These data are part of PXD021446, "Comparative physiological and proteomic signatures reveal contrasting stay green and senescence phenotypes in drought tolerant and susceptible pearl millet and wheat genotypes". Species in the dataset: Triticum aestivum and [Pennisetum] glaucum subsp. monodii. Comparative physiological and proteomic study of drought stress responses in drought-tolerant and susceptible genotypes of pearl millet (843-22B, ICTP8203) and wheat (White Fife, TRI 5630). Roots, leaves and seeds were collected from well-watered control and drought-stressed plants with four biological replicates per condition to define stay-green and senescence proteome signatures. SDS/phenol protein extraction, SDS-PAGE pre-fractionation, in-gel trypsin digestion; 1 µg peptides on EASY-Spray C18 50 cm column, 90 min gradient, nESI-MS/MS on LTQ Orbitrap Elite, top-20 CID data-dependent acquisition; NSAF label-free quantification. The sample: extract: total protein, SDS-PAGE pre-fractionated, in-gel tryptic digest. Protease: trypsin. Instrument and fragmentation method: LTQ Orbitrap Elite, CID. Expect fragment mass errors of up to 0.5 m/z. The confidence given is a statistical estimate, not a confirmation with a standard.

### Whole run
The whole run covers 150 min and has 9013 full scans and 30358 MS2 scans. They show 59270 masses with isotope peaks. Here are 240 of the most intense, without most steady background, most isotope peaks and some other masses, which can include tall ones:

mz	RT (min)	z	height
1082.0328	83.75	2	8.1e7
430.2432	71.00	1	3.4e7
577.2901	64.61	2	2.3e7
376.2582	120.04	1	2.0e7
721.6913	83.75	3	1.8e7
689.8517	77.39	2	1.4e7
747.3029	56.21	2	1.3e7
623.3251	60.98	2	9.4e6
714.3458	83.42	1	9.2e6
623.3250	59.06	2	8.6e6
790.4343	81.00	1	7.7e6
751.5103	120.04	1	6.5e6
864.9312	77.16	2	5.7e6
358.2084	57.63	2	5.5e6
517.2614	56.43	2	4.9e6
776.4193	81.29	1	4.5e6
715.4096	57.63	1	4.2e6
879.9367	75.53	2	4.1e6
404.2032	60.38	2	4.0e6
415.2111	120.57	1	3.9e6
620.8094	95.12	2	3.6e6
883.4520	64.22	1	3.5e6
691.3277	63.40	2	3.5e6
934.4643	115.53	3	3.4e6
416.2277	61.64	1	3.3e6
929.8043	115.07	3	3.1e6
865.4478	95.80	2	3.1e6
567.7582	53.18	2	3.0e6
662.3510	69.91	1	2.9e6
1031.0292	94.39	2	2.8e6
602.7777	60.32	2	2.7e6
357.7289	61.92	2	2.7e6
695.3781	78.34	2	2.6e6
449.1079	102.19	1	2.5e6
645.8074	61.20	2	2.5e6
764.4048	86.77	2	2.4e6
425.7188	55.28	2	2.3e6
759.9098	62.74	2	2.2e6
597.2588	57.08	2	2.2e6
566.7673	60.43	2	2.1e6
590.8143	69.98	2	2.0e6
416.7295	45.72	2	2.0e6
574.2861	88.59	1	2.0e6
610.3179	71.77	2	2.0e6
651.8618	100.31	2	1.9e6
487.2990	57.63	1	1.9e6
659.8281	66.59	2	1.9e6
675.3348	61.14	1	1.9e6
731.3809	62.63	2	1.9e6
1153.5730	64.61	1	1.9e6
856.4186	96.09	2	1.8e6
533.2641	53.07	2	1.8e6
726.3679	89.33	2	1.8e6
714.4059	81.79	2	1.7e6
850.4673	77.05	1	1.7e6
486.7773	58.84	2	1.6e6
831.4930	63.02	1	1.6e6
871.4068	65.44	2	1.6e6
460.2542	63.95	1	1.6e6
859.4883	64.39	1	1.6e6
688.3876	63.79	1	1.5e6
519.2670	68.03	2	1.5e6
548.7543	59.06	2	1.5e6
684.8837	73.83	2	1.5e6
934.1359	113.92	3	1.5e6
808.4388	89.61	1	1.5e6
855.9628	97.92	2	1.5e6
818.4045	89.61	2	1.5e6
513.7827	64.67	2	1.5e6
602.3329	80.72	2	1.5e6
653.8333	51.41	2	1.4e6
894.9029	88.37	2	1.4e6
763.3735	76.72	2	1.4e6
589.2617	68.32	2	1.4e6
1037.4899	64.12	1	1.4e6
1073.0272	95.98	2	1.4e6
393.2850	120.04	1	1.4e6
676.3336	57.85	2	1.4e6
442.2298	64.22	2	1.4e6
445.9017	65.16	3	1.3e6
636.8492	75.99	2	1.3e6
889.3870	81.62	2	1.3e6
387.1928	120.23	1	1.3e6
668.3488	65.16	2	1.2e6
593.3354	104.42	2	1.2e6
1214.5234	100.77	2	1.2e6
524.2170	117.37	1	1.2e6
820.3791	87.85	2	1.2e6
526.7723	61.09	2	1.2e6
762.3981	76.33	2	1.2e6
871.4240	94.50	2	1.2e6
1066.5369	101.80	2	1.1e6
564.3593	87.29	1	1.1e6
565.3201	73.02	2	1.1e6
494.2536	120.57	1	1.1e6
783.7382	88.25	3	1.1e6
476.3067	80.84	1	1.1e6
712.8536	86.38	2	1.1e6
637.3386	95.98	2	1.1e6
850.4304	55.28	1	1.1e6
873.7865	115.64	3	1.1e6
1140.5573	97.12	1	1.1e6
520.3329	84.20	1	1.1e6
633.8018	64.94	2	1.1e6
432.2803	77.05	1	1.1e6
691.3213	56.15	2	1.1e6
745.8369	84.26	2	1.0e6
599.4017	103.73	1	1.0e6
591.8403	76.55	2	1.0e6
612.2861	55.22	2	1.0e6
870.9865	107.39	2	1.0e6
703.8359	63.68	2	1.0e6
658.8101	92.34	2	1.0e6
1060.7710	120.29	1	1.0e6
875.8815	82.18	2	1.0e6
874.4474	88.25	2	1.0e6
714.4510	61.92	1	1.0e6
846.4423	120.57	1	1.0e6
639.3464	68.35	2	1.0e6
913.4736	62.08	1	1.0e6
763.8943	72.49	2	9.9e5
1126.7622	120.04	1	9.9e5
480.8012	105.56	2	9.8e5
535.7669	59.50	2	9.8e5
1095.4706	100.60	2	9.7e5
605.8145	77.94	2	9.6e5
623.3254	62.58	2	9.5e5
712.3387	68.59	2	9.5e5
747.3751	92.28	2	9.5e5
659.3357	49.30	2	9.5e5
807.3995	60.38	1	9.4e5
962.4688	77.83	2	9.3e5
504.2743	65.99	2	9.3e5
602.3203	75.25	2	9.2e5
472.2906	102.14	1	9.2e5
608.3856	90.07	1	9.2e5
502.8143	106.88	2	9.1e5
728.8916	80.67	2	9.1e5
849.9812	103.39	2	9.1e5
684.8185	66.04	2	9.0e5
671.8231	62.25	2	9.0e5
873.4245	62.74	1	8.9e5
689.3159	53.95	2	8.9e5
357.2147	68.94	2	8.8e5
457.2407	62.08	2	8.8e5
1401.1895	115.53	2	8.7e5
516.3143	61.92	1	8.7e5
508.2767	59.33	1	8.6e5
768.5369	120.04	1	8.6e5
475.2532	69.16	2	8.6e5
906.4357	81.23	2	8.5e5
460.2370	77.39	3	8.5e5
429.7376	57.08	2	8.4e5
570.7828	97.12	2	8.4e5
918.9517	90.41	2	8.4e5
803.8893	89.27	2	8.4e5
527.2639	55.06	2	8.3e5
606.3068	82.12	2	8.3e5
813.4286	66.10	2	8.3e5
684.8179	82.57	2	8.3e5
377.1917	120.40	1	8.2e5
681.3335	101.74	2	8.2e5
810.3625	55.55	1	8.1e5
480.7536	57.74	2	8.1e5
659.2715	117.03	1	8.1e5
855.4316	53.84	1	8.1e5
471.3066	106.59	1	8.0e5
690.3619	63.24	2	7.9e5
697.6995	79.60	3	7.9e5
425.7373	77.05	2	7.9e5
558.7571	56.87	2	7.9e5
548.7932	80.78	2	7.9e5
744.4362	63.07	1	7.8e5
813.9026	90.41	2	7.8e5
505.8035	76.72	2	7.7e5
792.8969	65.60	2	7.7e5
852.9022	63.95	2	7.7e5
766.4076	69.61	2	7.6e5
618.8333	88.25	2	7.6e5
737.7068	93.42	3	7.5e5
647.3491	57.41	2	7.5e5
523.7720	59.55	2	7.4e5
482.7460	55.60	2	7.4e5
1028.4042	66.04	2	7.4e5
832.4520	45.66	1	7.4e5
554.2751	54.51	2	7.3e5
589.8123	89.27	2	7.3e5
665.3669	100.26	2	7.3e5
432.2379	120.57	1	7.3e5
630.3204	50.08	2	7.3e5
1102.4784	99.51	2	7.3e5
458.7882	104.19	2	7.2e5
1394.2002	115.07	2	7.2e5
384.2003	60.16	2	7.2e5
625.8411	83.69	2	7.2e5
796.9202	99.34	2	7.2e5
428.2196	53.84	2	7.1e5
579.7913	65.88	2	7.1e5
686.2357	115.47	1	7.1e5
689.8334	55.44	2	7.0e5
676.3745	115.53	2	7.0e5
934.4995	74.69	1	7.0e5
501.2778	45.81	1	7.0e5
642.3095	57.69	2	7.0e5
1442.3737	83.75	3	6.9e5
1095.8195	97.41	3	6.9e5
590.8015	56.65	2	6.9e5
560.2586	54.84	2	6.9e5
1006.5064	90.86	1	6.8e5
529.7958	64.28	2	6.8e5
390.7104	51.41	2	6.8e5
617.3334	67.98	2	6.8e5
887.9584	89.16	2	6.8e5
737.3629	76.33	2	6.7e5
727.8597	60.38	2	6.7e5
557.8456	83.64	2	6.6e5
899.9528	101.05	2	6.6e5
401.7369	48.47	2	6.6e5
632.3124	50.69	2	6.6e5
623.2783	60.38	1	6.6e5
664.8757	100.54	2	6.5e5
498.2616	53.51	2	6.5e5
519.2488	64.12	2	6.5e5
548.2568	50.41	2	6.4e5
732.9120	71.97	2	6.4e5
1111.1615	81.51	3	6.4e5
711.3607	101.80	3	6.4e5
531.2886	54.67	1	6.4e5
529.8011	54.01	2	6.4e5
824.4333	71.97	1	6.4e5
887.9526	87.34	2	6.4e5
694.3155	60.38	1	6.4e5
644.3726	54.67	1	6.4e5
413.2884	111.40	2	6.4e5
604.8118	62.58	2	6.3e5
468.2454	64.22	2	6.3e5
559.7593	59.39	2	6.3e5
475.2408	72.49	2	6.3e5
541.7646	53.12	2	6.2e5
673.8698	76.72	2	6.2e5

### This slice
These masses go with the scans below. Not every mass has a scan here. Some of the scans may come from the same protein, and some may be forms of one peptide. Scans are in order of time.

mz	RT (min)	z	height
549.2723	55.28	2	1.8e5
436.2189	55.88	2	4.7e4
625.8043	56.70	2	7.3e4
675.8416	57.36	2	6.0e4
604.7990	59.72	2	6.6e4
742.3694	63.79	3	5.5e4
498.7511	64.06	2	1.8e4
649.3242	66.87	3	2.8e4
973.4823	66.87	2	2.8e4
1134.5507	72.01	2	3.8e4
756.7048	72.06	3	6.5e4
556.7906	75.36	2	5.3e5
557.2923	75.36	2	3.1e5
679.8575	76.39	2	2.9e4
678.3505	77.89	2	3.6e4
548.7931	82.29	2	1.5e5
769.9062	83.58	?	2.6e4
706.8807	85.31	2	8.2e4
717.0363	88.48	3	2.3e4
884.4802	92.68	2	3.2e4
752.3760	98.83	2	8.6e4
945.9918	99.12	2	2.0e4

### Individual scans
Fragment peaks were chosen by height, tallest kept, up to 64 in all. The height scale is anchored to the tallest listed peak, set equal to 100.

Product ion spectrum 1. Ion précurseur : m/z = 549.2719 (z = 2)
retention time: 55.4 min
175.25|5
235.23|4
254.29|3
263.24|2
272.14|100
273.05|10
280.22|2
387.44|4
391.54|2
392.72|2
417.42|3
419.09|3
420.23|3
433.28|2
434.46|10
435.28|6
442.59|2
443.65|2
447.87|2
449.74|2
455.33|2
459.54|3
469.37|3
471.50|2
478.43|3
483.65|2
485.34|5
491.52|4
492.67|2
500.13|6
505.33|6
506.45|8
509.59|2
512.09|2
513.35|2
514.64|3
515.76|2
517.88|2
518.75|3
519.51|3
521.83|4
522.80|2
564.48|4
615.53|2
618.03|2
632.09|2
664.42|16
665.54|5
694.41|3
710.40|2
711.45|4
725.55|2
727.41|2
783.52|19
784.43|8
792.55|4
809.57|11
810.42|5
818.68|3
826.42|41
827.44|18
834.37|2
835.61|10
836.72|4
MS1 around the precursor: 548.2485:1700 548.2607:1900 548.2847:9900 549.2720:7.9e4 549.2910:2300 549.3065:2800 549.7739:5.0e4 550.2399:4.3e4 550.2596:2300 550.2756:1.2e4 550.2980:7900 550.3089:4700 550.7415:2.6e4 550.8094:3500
Peak assignments:
175.25 → y1 +R
272.14 → y2 +P
387.44 → y3 +D
664.42 → y5 +NY
835.61 → y6 +K(+43.01)
263.24 → b2 +VY
434.46 → b3 +K(+43.01)
711.45 → b5 +NY
826.42 → b6 +D
254.29 → y2-H2O
417.42 → b3-NH3
694.41 → b5-NH3
809.57 → b6-NH3
235.23 → a2
665.54 → y5 13C
810.42 → b6-NH3 13C
827.44 → b6 13C
836.72 → y6 13C
Top hit: VYK(+43.01)NYDPR
How sure: 70%
Other possibilities: (+43.01)-VYKNYDPR (20%)
The site of the modification is ambiguous.

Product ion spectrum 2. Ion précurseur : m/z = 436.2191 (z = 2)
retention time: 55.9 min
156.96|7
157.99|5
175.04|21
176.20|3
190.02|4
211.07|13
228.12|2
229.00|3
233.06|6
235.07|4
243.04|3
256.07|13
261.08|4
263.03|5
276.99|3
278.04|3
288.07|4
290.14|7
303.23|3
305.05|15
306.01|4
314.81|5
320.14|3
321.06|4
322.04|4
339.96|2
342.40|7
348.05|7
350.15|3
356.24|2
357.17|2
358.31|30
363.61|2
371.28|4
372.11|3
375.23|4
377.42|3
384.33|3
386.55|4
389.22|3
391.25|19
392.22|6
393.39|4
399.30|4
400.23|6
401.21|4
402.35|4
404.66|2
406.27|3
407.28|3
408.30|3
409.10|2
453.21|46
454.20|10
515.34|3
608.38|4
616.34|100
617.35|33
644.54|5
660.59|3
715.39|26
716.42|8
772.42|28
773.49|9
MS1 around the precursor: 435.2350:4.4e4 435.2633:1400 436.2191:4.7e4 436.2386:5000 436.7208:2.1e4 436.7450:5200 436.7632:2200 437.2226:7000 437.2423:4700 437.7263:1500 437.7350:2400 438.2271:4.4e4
Peak assignments:
175.04 → y1 +R
290.14 → y2 +D
453.21 → y3 +Y
616.34 → y4 +Y
715.39 → y5 +V
358.31 → y5^2
772.42 → y6 +G
256.07 → b3 +VGV
228.12 → a3
391.25 → a4
454.20 → y3 13C
617.35 → y4 13C
716.42 → y5 13C
773.49 → y6 13C
Top hit: VGVYYDR
How sure: 99%
Other possibilities: none in contention

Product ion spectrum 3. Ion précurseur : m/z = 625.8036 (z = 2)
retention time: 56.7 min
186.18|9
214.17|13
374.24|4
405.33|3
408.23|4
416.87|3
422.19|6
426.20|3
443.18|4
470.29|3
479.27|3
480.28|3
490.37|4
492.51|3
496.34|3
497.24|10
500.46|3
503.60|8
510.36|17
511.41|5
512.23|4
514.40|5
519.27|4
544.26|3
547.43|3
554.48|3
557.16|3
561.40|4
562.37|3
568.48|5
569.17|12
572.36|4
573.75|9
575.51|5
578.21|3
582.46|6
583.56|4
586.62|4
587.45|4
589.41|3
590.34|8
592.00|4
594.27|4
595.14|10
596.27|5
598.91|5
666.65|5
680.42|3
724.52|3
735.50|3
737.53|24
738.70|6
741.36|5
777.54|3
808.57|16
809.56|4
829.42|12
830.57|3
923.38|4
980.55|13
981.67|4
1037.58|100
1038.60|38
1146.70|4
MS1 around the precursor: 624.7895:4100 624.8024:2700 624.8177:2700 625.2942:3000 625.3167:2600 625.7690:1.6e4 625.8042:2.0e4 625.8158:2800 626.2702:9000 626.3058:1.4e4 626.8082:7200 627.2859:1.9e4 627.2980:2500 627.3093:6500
Peak assignments:
510.36 → y4
680.42 → y6 +AV
737.53 → y7 +G
808.57 → y8 +A
980.55 → y10 +GD
1037.58 → y11 +G
569.17 → y12^2 +V
214.17 → b2 +NV
443.18 → b5 +GGD
514.40 → b6 +A
741.36 → b9 +GAV
426.20 → b5-NH3
496.34 → b6-H2O
497.24 → b6-NH3
186.18 → a2
511.41 → y4 13C
738.70 → y7 13C
809.56 → y8 13C
981.67 → y10 13C
1038.60 → y11 13C
Top hit: NVGGDAGAVYEAK
How sure: 99%
Other possibilities: none in contention

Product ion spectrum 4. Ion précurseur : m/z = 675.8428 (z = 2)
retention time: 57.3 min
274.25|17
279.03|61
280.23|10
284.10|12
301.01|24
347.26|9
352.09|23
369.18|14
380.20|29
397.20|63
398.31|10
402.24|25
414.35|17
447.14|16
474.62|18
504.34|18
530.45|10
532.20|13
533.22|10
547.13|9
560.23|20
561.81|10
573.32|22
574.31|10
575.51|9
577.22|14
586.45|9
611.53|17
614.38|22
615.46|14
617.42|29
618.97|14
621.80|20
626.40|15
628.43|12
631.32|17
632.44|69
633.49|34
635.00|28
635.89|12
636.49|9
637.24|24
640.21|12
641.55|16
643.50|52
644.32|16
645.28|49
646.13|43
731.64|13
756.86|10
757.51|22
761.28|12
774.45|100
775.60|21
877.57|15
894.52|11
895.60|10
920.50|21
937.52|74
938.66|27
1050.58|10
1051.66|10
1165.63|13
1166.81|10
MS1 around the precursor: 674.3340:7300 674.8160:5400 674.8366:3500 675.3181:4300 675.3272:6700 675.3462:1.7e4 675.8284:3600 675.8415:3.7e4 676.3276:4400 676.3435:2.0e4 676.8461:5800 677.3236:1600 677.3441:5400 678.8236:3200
Peak assignments:
274.25 → y2 +VR
402.24 → y3 +Q
573.32 → y4 +K(+43.01)
774.45 → y6 +NS
937.52 → y7 +Y
1050.58 → y8 +L
1165.63 → y9 +D
301.01 → b3 +GQD
577.22 → b5 +LY
920.50 → y7-NH3
284.10 → b3-NH3
397.20 → b4-NH3
560.23 → b5-NH3
761.28 → b7-NH3
398.31 → b4-NH3 13C
574.31 → y4 13C
775.60 → y6 13C
938.66 → y7 13C
1166.81 → y9 13C
Top hit: GQDLYNSK(+43.01)QVR
How sure: 85%
Other possibilities: none in contention

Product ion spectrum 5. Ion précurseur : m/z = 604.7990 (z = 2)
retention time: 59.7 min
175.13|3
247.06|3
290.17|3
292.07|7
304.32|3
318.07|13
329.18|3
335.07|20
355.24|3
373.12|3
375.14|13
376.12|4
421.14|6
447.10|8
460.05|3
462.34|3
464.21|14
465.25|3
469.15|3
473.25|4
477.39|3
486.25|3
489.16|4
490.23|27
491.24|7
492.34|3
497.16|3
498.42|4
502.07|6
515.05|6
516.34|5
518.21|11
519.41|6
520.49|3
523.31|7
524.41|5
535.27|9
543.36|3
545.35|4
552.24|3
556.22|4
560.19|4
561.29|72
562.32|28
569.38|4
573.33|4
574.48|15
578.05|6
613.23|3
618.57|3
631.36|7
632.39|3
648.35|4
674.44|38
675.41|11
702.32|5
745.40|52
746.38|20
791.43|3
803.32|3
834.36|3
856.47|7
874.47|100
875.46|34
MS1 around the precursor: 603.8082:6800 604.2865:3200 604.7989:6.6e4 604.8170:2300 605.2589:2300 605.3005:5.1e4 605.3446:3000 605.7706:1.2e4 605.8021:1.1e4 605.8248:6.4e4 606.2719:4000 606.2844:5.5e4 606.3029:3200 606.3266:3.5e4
Peak assignments:
175.13 → y1 +R
304.32 → y2 +E
375.14 → y3 +A
490.23 → y4 +D
561.29 → y5 +A
674.44 → y6 +L
745.40 → y7 +A
874.47 → y8 +E
335.07 → b2 +YK(+43.01)
464.21 → b3 +E
535.27 → b4 +A
648.35 → b5 +L
834.36 → b7 +AD
473.25 → y4-NH3
543.36 → y5-H2O
856.47 → y8-H2O
318.07 → b2-NH3
447.10 → b3-NH3
518.21 → b4-NH3
631.36 → b5-NH3
702.32 → b6-NH3
376.12 → y3 13C
465.25 → b3 13C
491.24 → y4 13C
562.32 → y5 13C
632.39 → b5-NH3 13C
675.41 → y6 13C
746.38 → y7 13C
875.46 → y8 13C
Top hit: YK(+43.01)EALADAER
How sure: 90%
Other possibilities: none in contention

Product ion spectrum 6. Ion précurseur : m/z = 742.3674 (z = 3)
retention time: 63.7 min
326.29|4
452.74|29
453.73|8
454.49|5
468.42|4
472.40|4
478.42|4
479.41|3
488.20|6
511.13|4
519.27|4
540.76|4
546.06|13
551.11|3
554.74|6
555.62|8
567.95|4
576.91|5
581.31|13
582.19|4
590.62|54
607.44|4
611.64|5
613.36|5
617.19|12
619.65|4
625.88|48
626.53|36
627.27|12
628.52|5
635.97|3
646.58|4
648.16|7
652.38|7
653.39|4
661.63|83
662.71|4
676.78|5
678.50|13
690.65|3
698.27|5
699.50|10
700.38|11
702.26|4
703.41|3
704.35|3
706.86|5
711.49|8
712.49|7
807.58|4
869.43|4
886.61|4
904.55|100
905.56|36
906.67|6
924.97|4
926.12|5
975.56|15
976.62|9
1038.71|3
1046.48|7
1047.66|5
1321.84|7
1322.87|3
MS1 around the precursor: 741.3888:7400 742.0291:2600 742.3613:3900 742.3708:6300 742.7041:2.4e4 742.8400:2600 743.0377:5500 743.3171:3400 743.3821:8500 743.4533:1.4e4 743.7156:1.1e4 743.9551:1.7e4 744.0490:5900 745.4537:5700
Peak assignments:
478.42 → y4
607.44 → y5 +E
807.58 → y7 +AE
904.55 → y8 +P
452.74 → y8^2
975.56 → y9 +A
699.50 → y20^3
590.62 → b11^2
625.88 → b12^2 +A
1321.84 → b13 +A
661.63 → b13^2
924.97 → b18^2
886.61 → y8-H2O
546.06 → b10-H2O^2
581.31 → b11-H2O^2
617.19 → b12-H2O^2
905.56 → y8 13C
976.62 → y9 13C
1322.87 → b13 13C
Top hit: EEPKVEPEVAAAAPAEETTTR
How sure: 99%
Other possibilities: none in contention

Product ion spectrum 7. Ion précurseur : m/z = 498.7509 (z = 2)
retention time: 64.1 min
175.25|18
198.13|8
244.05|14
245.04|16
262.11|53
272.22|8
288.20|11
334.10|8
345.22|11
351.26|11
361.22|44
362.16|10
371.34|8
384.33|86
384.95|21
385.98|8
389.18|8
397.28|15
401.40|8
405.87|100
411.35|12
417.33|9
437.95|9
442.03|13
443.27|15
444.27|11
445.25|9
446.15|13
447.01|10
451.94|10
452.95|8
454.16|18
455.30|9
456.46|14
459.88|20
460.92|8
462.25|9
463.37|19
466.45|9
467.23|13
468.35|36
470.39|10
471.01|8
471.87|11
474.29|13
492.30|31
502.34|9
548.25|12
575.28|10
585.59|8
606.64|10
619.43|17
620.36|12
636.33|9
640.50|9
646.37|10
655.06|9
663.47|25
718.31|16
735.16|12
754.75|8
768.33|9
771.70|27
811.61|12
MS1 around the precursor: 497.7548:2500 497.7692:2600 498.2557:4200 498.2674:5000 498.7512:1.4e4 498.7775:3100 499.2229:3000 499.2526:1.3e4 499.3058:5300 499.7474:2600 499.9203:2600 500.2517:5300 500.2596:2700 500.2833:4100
Peak assignments:
175.25 → y1 +R
262.11 → y2 +S
361.22 → y3 +V
492.30 → y4 +M
663.47 → y5 +K(+43.01)
405.87 → y6^2 +F
463.37 → y7^2 +D
334.10 → b3 +ADF
636.33 → b5 +K(+43.01)M
718.31 → b6-NH3
362.16 → y3 13C
Top hit: ADFK(+43.01)MVSR
How sure: 90%
Other possibilities: none in contention

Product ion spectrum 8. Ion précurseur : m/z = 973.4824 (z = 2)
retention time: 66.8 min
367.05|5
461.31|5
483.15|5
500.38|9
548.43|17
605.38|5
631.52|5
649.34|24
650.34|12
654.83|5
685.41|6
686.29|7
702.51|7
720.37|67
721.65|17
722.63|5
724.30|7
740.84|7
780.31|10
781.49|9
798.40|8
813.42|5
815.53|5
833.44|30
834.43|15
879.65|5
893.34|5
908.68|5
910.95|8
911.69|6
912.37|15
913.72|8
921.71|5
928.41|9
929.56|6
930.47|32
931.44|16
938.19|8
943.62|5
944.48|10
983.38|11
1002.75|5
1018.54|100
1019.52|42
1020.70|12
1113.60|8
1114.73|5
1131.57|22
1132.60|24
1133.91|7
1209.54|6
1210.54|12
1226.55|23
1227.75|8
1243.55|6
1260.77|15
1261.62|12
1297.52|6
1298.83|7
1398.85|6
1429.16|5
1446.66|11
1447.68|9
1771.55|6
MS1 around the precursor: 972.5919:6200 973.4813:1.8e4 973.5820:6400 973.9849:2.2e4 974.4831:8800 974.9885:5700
Peak assignments:
461.31 → y4
548.43 → y5 +S
649.34 → y6 +T
720.37 → y7 +A
833.44 → y8 +I
1018.54 → y10 +GQ
1131.57 → y11 +L
1260.77 → y12 +E
1446.66 → y14 +GE
500.38 → b5
686.29 → b7 +GE
928.41 → b9 +EL
1226.55 → b12 +GQI
1297.52 → b13 +A
1398.85 → b14 +T
702.51 → y7-H2O
943.62 → y9-H2O
944.48 → y9-NH3
1243.55 → y12-NH3
483.15 → b5-NH3
798.40 → b8-NH3
1209.54 → b12-NH3
1113.60 → b11 or y11-H2O
650.34 → y6 13C
834.43 → y8 13C
929.56 → b9 13C
1019.52 → y10 13C
1261.62 → y12 13C
1447.68 → y14 13C
Top hit: VASNQGEELGQIATSNATR
How sure: 99%
Other possibilities: none in contention

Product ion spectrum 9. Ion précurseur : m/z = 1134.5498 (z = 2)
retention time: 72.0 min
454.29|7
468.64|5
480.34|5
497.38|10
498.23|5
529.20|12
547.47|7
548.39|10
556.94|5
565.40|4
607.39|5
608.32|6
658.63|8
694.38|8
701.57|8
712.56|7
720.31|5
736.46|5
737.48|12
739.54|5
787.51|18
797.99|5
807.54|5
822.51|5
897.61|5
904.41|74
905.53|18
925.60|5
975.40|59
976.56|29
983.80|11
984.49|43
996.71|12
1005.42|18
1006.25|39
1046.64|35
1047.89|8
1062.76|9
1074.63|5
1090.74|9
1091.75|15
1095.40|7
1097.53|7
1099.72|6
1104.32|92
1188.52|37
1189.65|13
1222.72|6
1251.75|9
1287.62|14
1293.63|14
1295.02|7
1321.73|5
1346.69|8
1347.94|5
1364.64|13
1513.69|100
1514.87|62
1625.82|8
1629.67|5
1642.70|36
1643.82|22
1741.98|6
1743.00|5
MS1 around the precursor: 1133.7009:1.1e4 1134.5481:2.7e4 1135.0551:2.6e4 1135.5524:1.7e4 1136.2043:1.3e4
Relative to scan 6, the neutral mass is about 43.00 Da heavier. Recurring here: scan 6's y5, y7, y8 and y9. Shifted by that mass: scan 6's b13 to 1364.64.
Peak assignments:
607.39 → y5
736.46 → y6 +E
807.54 → y7 +A
904.41 → y8 +P
975.40 → y9 +A
1046.64 → y10 +A
1188.52 → y12 +AA
1287.62 → y13 +V
1513.69 → y15 +PE
1642.70 → y16 +E
1005.42 → y19^2 +PK(+43.01)V
1222.72 → b11
1293.63 → b12 +A
1364.64 → b13 +A
1625.82 → y16-NH3
608.32 → b5-H2O
1346.69 → b13-H2O
905.53 → y8 13C
976.56 → y9 13C
1189.65 → y12 13C
1514.87 → y15 13C
1643.82 → y16 13C
Top hit: EEPK(+43.01)VEPEVAAAAPAEETTTR
How sure: 80%
Other possibilities: (+43.01)-EEPKVEPEVAAAAPAEETTTR (5%)
The site of the modification is ambiguous.

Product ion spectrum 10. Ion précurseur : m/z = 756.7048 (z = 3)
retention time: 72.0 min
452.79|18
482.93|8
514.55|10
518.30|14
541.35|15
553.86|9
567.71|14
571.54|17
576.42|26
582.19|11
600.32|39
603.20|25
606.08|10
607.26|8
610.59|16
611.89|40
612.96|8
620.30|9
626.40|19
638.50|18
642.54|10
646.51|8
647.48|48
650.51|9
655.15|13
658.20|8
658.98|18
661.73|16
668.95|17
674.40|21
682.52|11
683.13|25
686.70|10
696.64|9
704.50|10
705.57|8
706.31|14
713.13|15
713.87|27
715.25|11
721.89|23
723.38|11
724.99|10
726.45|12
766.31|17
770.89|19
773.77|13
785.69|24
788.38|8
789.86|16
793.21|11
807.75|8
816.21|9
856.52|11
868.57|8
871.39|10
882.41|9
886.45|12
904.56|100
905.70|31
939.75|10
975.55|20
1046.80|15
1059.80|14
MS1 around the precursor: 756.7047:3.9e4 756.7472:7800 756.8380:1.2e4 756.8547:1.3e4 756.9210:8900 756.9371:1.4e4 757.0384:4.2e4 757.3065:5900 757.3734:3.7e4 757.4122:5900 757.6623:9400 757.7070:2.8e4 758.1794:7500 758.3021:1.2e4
Peak assignments:
904.56 → y8
975.55 → y9 +A
626.40 → b5
576.42 → b10^2
611.89 → b11^2 +A
647.48 → b12^2 +A
683.13 → b13^2 +A
905.70 → y8 13C
Top hit: (+43.01)-EEPKVEPEVAAAAPAEETTTR
How sure: 20%
Other possibilities: EEPK(+43.01)VEPEVAAAAPAEETTTR (15%)
The site of the modification is ambiguous.

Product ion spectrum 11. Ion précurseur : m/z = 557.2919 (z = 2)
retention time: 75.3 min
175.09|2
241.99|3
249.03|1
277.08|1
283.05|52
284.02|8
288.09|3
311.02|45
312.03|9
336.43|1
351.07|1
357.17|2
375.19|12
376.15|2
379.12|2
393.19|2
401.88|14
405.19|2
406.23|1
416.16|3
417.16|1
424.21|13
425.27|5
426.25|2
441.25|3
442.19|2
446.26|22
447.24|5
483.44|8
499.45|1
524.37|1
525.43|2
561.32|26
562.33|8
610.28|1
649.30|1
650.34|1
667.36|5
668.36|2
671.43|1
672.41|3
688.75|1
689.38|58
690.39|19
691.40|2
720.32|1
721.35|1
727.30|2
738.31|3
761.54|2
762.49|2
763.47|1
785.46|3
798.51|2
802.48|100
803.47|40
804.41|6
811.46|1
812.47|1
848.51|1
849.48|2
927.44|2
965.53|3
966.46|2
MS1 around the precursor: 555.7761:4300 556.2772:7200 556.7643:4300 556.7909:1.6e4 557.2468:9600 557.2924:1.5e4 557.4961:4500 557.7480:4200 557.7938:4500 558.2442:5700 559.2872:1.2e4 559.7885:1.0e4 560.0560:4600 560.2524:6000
Peak assignments:
288.09 → y2 +LR
375.19 → y3 +S
446.26 → y4 +A
561.32 → y5 +D
689.38 → y6 +Q
802.48 → y7 +L
401.88 → y7^2
965.53 → y8 +Y
483.44 → y8^2
311.02 → b2 +FY
424.21 → b3 +L
667.36 → b5 +QD
738.31 → b6 +A
672.41 → y6-NH3
785.46 → y7-NH3
283.05 → a2
376.15 → y3 13C
425.27 → b3 13C
447.24 → y4 13C
562.33 → y5 13C
668.36 → b5 13C
690.39 → y6 13C
803.47 → y7 13C
966.46 → y8 13C
Top hit: FYLQDASLR isolated at M+1
How sure: 99%
Other possibilities: none in contention

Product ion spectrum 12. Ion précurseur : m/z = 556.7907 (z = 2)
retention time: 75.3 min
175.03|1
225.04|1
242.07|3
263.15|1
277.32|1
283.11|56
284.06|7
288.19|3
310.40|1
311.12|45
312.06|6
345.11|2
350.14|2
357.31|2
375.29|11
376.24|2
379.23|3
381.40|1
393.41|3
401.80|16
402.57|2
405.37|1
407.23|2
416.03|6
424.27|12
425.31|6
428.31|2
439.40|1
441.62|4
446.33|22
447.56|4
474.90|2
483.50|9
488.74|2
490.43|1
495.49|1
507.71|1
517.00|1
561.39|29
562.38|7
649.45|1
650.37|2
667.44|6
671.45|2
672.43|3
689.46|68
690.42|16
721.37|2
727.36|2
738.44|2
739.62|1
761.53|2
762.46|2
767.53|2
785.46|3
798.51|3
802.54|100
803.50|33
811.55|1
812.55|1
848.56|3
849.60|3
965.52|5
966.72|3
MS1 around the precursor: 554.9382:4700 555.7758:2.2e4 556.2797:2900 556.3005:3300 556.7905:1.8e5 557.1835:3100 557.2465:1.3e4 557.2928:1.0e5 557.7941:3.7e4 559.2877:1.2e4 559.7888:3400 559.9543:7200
Peak assignments:
288.19 → y2 +LR
375.29 → y3 +S
446.33 → y4 +A
561.39 → y5 +D
689.46 → y6 +Q
802.54 → y7 +L
401.80 → y7^2
965.52 → y8 +Y
483.50 → y8^2
311.12 → b2 +FY
424.27 → b3 +L
667.44 → b5 +QD
672.43 → y6-NH3
785.46 → y7-NH3
283.11 → a2
376.24 → y3 13C
562.38 → y5 13C
690.42 → y6 13C
803.50 → y7 13C
966.72 → y8 13C
Top hit: FYLQDASLR
How sure: 99%
Other possibilities: none in contention

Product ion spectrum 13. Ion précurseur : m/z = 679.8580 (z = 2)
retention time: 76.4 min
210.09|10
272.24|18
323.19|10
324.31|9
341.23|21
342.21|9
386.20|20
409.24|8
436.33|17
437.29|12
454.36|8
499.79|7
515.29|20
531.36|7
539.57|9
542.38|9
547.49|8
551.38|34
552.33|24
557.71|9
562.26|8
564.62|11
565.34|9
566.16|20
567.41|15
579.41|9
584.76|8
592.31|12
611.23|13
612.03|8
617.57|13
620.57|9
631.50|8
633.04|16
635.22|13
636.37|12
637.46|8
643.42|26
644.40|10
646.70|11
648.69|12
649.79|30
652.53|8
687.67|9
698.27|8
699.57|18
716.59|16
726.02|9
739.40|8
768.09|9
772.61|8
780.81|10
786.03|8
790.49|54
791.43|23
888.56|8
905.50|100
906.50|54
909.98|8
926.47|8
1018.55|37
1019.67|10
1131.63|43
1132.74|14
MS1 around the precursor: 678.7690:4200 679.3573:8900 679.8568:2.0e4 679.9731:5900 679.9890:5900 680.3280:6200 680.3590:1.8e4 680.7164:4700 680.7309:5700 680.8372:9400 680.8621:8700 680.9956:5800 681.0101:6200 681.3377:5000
Peak assignments:
272.24 → y2 +PR
386.20 → y3 +N
515.29 → y4 +E
643.42 → y5 +Q
790.49 → y6 +F
905.50 → y7 +D
1018.55 → y8 +I
1131.63 → y9 +L
341.23 → b3 +QVL
454.36 → b4 +I
716.59 → b6 +DF
888.56 → y7-NH3
210.09 → b2-H2O
323.19 → b3-H2O
436.33 → b4-H2O
551.38 → b5-H2O
644.40 → y5 13C
791.43 → y6 13C
906.50 → y7 13C
1019.67 → y8 13C
1132.74 → y9 13C
Top hit: QVLIDFQENPR
How sure: 99%
Other possibilities: none in contention

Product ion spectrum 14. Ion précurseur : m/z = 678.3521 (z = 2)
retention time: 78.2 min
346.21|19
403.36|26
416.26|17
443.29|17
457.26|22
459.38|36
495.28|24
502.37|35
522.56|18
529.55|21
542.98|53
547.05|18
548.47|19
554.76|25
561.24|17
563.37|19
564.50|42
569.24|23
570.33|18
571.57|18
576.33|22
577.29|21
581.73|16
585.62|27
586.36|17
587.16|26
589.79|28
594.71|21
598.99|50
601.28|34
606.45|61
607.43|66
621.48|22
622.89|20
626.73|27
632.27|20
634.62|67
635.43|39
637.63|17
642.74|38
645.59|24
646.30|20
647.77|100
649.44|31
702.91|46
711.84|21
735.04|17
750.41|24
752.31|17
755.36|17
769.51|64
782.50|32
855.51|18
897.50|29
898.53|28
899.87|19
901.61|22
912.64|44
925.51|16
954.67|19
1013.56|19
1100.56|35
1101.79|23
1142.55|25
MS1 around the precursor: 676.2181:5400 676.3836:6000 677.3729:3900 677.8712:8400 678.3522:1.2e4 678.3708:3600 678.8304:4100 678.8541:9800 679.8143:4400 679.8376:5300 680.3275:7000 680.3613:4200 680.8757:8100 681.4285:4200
Peak assignments:
346.21 → y2 +K(+43.01)R
459.38 → y3 +I
606.45 → y4 +F
769.51 → y5 +Y
898.53 → y6 +E
1013.56 → y7 +D
1100.56 → y8 +S
607.43 → y9^2 +L
750.41 → b7
897.50 → b8 +F
569.24 → b6-H2O
Top hit: AALSDEYFIK(+43.01)R
How sure: 90%
Other possibilities: none in contention

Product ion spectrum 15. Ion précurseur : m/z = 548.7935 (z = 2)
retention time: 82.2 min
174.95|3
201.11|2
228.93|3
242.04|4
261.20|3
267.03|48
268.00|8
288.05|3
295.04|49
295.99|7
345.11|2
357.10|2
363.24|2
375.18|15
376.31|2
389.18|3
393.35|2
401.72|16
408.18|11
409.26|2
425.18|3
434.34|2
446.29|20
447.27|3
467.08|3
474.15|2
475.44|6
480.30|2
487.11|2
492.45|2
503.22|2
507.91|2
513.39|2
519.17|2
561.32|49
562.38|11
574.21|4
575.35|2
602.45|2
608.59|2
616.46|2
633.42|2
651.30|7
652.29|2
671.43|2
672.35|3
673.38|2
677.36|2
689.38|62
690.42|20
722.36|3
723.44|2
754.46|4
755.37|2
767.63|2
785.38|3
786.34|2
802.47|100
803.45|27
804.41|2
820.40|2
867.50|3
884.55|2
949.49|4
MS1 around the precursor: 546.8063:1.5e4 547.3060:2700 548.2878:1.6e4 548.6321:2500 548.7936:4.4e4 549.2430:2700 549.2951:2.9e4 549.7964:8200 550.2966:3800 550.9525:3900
Peak assignments:
288.05 → y2 +LR
375.18 → y3 +S
446.29 → y4 +A
561.32 → y5 +D
689.38 → y6 +Q
802.47 → y7 +L
401.72 → y7^2
949.49 → y8 +F
475.44 → y8^2
295.04 → b2 +FF
408.18 → b3 +L
651.30 → b5 +QD
722.36 → b6 +A
671.43 → y6-H2O
672.35 → y6-NH3
785.38 → y7-NH3
267.03 → a2
376.31 → y3 13C
409.26 → b3 13C
447.27 → y4 13C
562.38 → y5 13C
652.29 → b5 13C
690.42 → y6 13C
786.34 → y7-NH3 13C
803.45 → y7 13C
Top hit: FFLQDASLR
How sure: 99%
Other possibilities: none in contention

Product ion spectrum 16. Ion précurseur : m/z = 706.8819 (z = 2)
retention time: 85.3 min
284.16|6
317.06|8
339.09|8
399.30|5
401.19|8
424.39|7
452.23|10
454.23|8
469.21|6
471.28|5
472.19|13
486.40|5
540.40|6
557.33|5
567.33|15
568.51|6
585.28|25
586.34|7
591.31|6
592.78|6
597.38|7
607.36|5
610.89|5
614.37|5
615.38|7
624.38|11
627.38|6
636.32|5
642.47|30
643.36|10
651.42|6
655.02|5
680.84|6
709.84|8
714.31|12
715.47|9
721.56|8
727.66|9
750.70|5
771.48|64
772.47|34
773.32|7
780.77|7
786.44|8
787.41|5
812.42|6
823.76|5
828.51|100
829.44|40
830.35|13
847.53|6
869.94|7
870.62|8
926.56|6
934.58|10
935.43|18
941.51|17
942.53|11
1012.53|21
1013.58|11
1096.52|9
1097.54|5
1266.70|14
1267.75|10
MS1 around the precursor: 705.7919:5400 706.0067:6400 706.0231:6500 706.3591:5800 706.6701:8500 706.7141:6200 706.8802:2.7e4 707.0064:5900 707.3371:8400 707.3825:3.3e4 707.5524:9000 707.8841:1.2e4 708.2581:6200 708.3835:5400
Peak assignments:
317.06 → y3 +AVK
714.31 → y6 +PNW
771.48 → y7 +G
828.51 → y8 +G
941.51 → y9 +L
471.28 → y9^2
1012.53 → y10 +A
401.19 → b4
472.19 → b5 +A
585.28 → b6 +L
642.47 → b7 +G
1096.52 → b11
1266.70 → b13 +AV
284.16 → b3-H2O
454.23 → b5-H2O
567.33 → b6-H2O
624.38 → b7-H2O
557.33 → a6
614.37 → a7
568.51 → b6-H2O 13C
586.34 → b6 13C
643.36 → b7 13C
772.47 → y7 13C
829.44 → y8 13C
942.53 → y9 13C
1013.58 → y10 13C
1097.54 → b11 13C
1267.75 → b13 13C
Top hit: DSVVALGGPNWAVK
How sure: 99%
Other possibilities: none in contention

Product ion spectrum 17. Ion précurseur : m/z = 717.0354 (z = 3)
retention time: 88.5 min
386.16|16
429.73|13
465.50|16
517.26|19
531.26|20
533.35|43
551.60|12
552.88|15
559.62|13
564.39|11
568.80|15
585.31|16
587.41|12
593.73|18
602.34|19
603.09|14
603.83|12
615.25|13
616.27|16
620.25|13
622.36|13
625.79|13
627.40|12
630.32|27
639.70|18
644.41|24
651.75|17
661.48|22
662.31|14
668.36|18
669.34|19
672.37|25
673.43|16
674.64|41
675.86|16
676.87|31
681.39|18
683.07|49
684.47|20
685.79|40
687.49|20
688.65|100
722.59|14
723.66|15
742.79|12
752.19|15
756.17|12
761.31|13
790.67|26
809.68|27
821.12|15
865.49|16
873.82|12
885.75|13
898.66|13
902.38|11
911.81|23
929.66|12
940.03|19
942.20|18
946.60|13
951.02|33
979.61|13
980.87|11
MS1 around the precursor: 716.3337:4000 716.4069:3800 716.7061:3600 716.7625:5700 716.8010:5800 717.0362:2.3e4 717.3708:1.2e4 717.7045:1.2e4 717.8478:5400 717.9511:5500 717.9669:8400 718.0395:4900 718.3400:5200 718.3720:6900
Peak assignments: none
Top hit: unassigned

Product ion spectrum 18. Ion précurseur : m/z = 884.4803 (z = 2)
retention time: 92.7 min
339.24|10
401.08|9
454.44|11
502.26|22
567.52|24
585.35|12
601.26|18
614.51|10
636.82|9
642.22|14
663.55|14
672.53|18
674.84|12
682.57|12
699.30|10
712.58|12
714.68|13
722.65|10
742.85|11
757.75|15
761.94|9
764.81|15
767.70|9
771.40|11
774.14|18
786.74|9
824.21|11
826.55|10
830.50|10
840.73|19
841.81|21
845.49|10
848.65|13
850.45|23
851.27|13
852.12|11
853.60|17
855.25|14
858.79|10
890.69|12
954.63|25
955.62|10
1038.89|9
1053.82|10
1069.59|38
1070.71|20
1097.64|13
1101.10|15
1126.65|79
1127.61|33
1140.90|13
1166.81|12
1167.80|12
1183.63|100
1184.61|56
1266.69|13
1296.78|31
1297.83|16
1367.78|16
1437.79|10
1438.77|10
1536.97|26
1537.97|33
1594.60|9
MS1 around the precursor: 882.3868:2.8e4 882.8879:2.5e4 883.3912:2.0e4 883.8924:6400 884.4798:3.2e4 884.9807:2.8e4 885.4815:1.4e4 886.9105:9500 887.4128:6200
Compared with scan 16, the neutral mass is about 355.20 Da heavier. Shared peaks include that scan's b4, b6, b7 and b13. Moved by the same mass: scan 16's y3 to 672.53 (y6 here), y6 to 1069.59 (y9 here), y7 to 1126.65 (y10 here), y8 to 1183.63 (y11 here), y9 to 1296.78 (y12 here).
Peak assignments:
502.26 → y4
601.26 → y5 +V
672.53 → y6 +A
1069.59 → y9 +PNW
1126.65 → y10 +G
1183.63 → y11 +G
1296.78 → y12 +L
1367.78 → y13 +A
401.08 → b4
585.35 → b6 +AL
642.22 → b7 +G
699.30 → b8 +G
1266.69 → b13
1437.79 → b14 +K(+43.01)
1536.97 → b15 +V
614.51 → a7
1070.71 → y9 13C
1127.61 → y10 13C
1184.61 → y11 13C
1297.83 → y12 13C
1438.77 → b14 13C
Top hit: DSVVALGGPNWAVK(+43.01)VGR
How sure: 90%
Other possibilities: none in contention

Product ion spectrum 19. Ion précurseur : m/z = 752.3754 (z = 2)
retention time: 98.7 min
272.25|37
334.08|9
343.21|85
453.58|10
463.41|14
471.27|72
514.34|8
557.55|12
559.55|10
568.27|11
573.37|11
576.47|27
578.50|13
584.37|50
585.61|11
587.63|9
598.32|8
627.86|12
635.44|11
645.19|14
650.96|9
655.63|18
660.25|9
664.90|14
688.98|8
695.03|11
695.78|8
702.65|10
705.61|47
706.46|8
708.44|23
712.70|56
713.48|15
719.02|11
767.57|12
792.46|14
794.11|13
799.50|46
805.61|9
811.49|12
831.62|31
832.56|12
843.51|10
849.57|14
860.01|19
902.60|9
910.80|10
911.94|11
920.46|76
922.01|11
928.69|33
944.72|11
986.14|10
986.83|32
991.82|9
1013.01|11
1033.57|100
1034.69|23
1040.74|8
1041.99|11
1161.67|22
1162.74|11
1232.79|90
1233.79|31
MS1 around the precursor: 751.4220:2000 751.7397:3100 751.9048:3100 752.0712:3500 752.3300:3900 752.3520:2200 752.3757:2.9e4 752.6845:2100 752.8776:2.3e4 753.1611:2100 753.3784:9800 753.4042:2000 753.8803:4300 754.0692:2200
Peak assignments:
272.25 → y2 +PR
343.21 → y3 +A
471.27 → y4 +Q
584.37 → y5 +L
655.63 → y6 +A
712.70 → y7 +G
799.50 → y8 +S
928.69 → y9 +E
463.41 → b4
576.47 → b5 +L
705.61 → b6 +E
792.46 → b7 +S
849.57 → b8 +G
920.46 → b9 +A
1033.57 → b10 +L
1161.67 → b11 +Q
1232.79 → b12 +A
902.60 → b9-H2O
706.46 → b6 13C
1034.69 → b10 13C
1162.74 → b11 13C
1233.79 → b12 13C
Top hit: (+42.01)-SFADLESGALQAPR
How sure: 99%
Other possibilities: none in contention

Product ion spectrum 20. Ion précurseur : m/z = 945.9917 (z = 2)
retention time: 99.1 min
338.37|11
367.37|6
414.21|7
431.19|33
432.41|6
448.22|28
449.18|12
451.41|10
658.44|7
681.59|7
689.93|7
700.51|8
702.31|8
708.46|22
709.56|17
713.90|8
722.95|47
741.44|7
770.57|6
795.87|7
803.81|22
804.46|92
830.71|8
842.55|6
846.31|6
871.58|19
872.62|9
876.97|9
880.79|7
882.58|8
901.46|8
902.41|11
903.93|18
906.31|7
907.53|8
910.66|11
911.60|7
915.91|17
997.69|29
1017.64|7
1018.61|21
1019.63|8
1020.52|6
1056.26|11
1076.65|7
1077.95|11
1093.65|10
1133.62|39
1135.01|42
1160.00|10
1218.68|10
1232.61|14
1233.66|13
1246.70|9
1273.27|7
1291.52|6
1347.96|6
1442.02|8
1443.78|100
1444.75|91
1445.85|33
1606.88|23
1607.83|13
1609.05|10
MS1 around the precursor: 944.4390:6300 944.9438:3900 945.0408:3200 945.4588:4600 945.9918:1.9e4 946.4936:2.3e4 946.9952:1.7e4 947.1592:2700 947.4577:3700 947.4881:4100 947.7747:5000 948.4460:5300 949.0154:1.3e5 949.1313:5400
Peak assignments:
338.37 → y2 +YR
451.41 → y3 +I
708.46 → y6 +SGL
871.58 → y7 +Y
1018.61 → y8 +F
1133.62 → y9 +D
1232.61 → y10 +V
1443.78 → y12 +PN
1606.88 → y13 +Y
803.81 → y13^2
448.22 → b3 +(+43.01)-KLY
1020.52 → b8
431.19 → b3-NH3
741.44 → b6-NH3
449.18 → b3 13C
872.62 → y7 13C
1019.63 → y8 13C
1233.66 → y10 13C
1444.75 → y12 13C
1607.83 → y13 13C
Top hit: (+43.01)-KLYPNVDFYSGLIYR
How sure: 75%
Other possibilities: K(+43.01)LYPNVDFYSGLIYR (10%)
The site of the modification is ambiguous.

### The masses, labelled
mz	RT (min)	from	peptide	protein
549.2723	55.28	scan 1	VYK(+43.01)NYDPR (site uncertain)	Citrate synthase (A0A3B6MYE4)
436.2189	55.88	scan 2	VGVYYDR	Late embryogenesis abundant protein LEA-2 subgroup domain-containing protein (A0A3B6KCW7)
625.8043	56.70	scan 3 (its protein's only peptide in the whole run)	NVGGDAGAVYEAK	Subtilisin-like protease (A0A3B6NTD5) (rests on one peptide)
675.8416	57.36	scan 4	GQDLYNSK(+43.01)QVR	Citrate synthase (A0A3B6MYE4)
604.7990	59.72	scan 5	YK(+43.01)EALADAER	STI1 domain-containing protein (A0A3B6B2S4)
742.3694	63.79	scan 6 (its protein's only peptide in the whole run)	EEPKVEPEVAAAAPAEETTTR	Salt stress root protein RS1 (A0A3B6EFP8) (rests on one peptide)
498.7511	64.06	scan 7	ADFK(+43.01)MVSR	STI1 domain-containing protein (A0A3B6B2S4)
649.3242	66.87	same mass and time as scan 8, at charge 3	VASNQGEELGQIATSNATR	Citrate synthase (A0A3B6MYE4)
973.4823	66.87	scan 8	VASNQGEELGQIATSNATR	Citrate synthase (A0A3B6MYE4)
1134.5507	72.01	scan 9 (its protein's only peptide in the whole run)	EEPK(+43.01)VEPEVAAAAPAEETTTR (site uncertain)	Salt stress root protein RS1 (A0A3B6EFP8) (rests on one peptide)
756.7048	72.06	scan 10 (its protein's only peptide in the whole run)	(+43.01)-EEPKVEPEVAAAAPAEETTTR (only a guess)	Salt stress root protein RS1 (A0A3B6EFP8), if the peptide is right (rests on one peptide)
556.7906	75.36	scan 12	FYLQDASLR	a variant or close relative of Late embryogenesis abundant protein LEA-2 subgroup domain-containing protein (A0A3B6KCW7)
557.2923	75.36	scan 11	FYLQDASLR isolated at M+1	a variant or close relative of Late embryogenesis abundant protein LEA-2 subgroup domain-containing protein (A0A3B6KCW7)
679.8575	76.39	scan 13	QVLIDFQENPR	STI1 domain-containing protein (A0A3B6B2S4)
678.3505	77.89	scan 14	AALSDEYFIK(+43.01)R	Citrate synthase (A0A3B6MYE4)
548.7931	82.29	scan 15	FFLQDASLR	Late embryogenesis abundant protein LEA-2 subgroup domain-containing protein (A0A3B6KCW7)
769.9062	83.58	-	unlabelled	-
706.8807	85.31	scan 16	DSVVALGGPNWAVK	Peroxidase (A0A9R1KZ39)
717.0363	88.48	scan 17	unlabelled	-
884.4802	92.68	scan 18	DSVVALGGPNWAVK(+43.01)VGR	Peroxidase (A0A9R1KZ39)
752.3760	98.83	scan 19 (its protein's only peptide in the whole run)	(+42.01)-SFADLESGALQAPR	t-SNARE coiled-coil homology domain-containing protein (A0A9R1MV97) (rests on one peptide)
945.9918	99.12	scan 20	(+43.01)-KLYPNVDFYSGLIYR (site uncertain)	Citrate synthase (A0A3B6MYE4)

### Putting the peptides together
- Scans 1, 4, 8, 14 and 20: 5 peptides of Citrate synthase (LOC123123023, A0A3B6MYE4, Triticum aestivum). These scans cover residues 199-209, 357-364, 394-419 and 477-495 of its 503 residues.
- Scans 2, 11, 12 and 15: 3 peptides of Late embryogenesis abundant protein LEA-2 subgroup domain-containing protein (LOC123101287, A0A3B6KCW7, Triticum aestivum) or of its close relatives.
- Scans 5, 7 and 13: 3 peptides of STI1 domain-containing protein (LOC123189923, A0A3B6B2S4, Triticum aestivum). These scans cover residues 53-62, 318-325 and 540-550 of its 577 residues.
- Scans 16 and 18: 2 peptides of Peroxidase (CFC21_076892, A0A9R1KZ39, Triticum aestivum). These scans cover residues 165-181 of its 354 residues.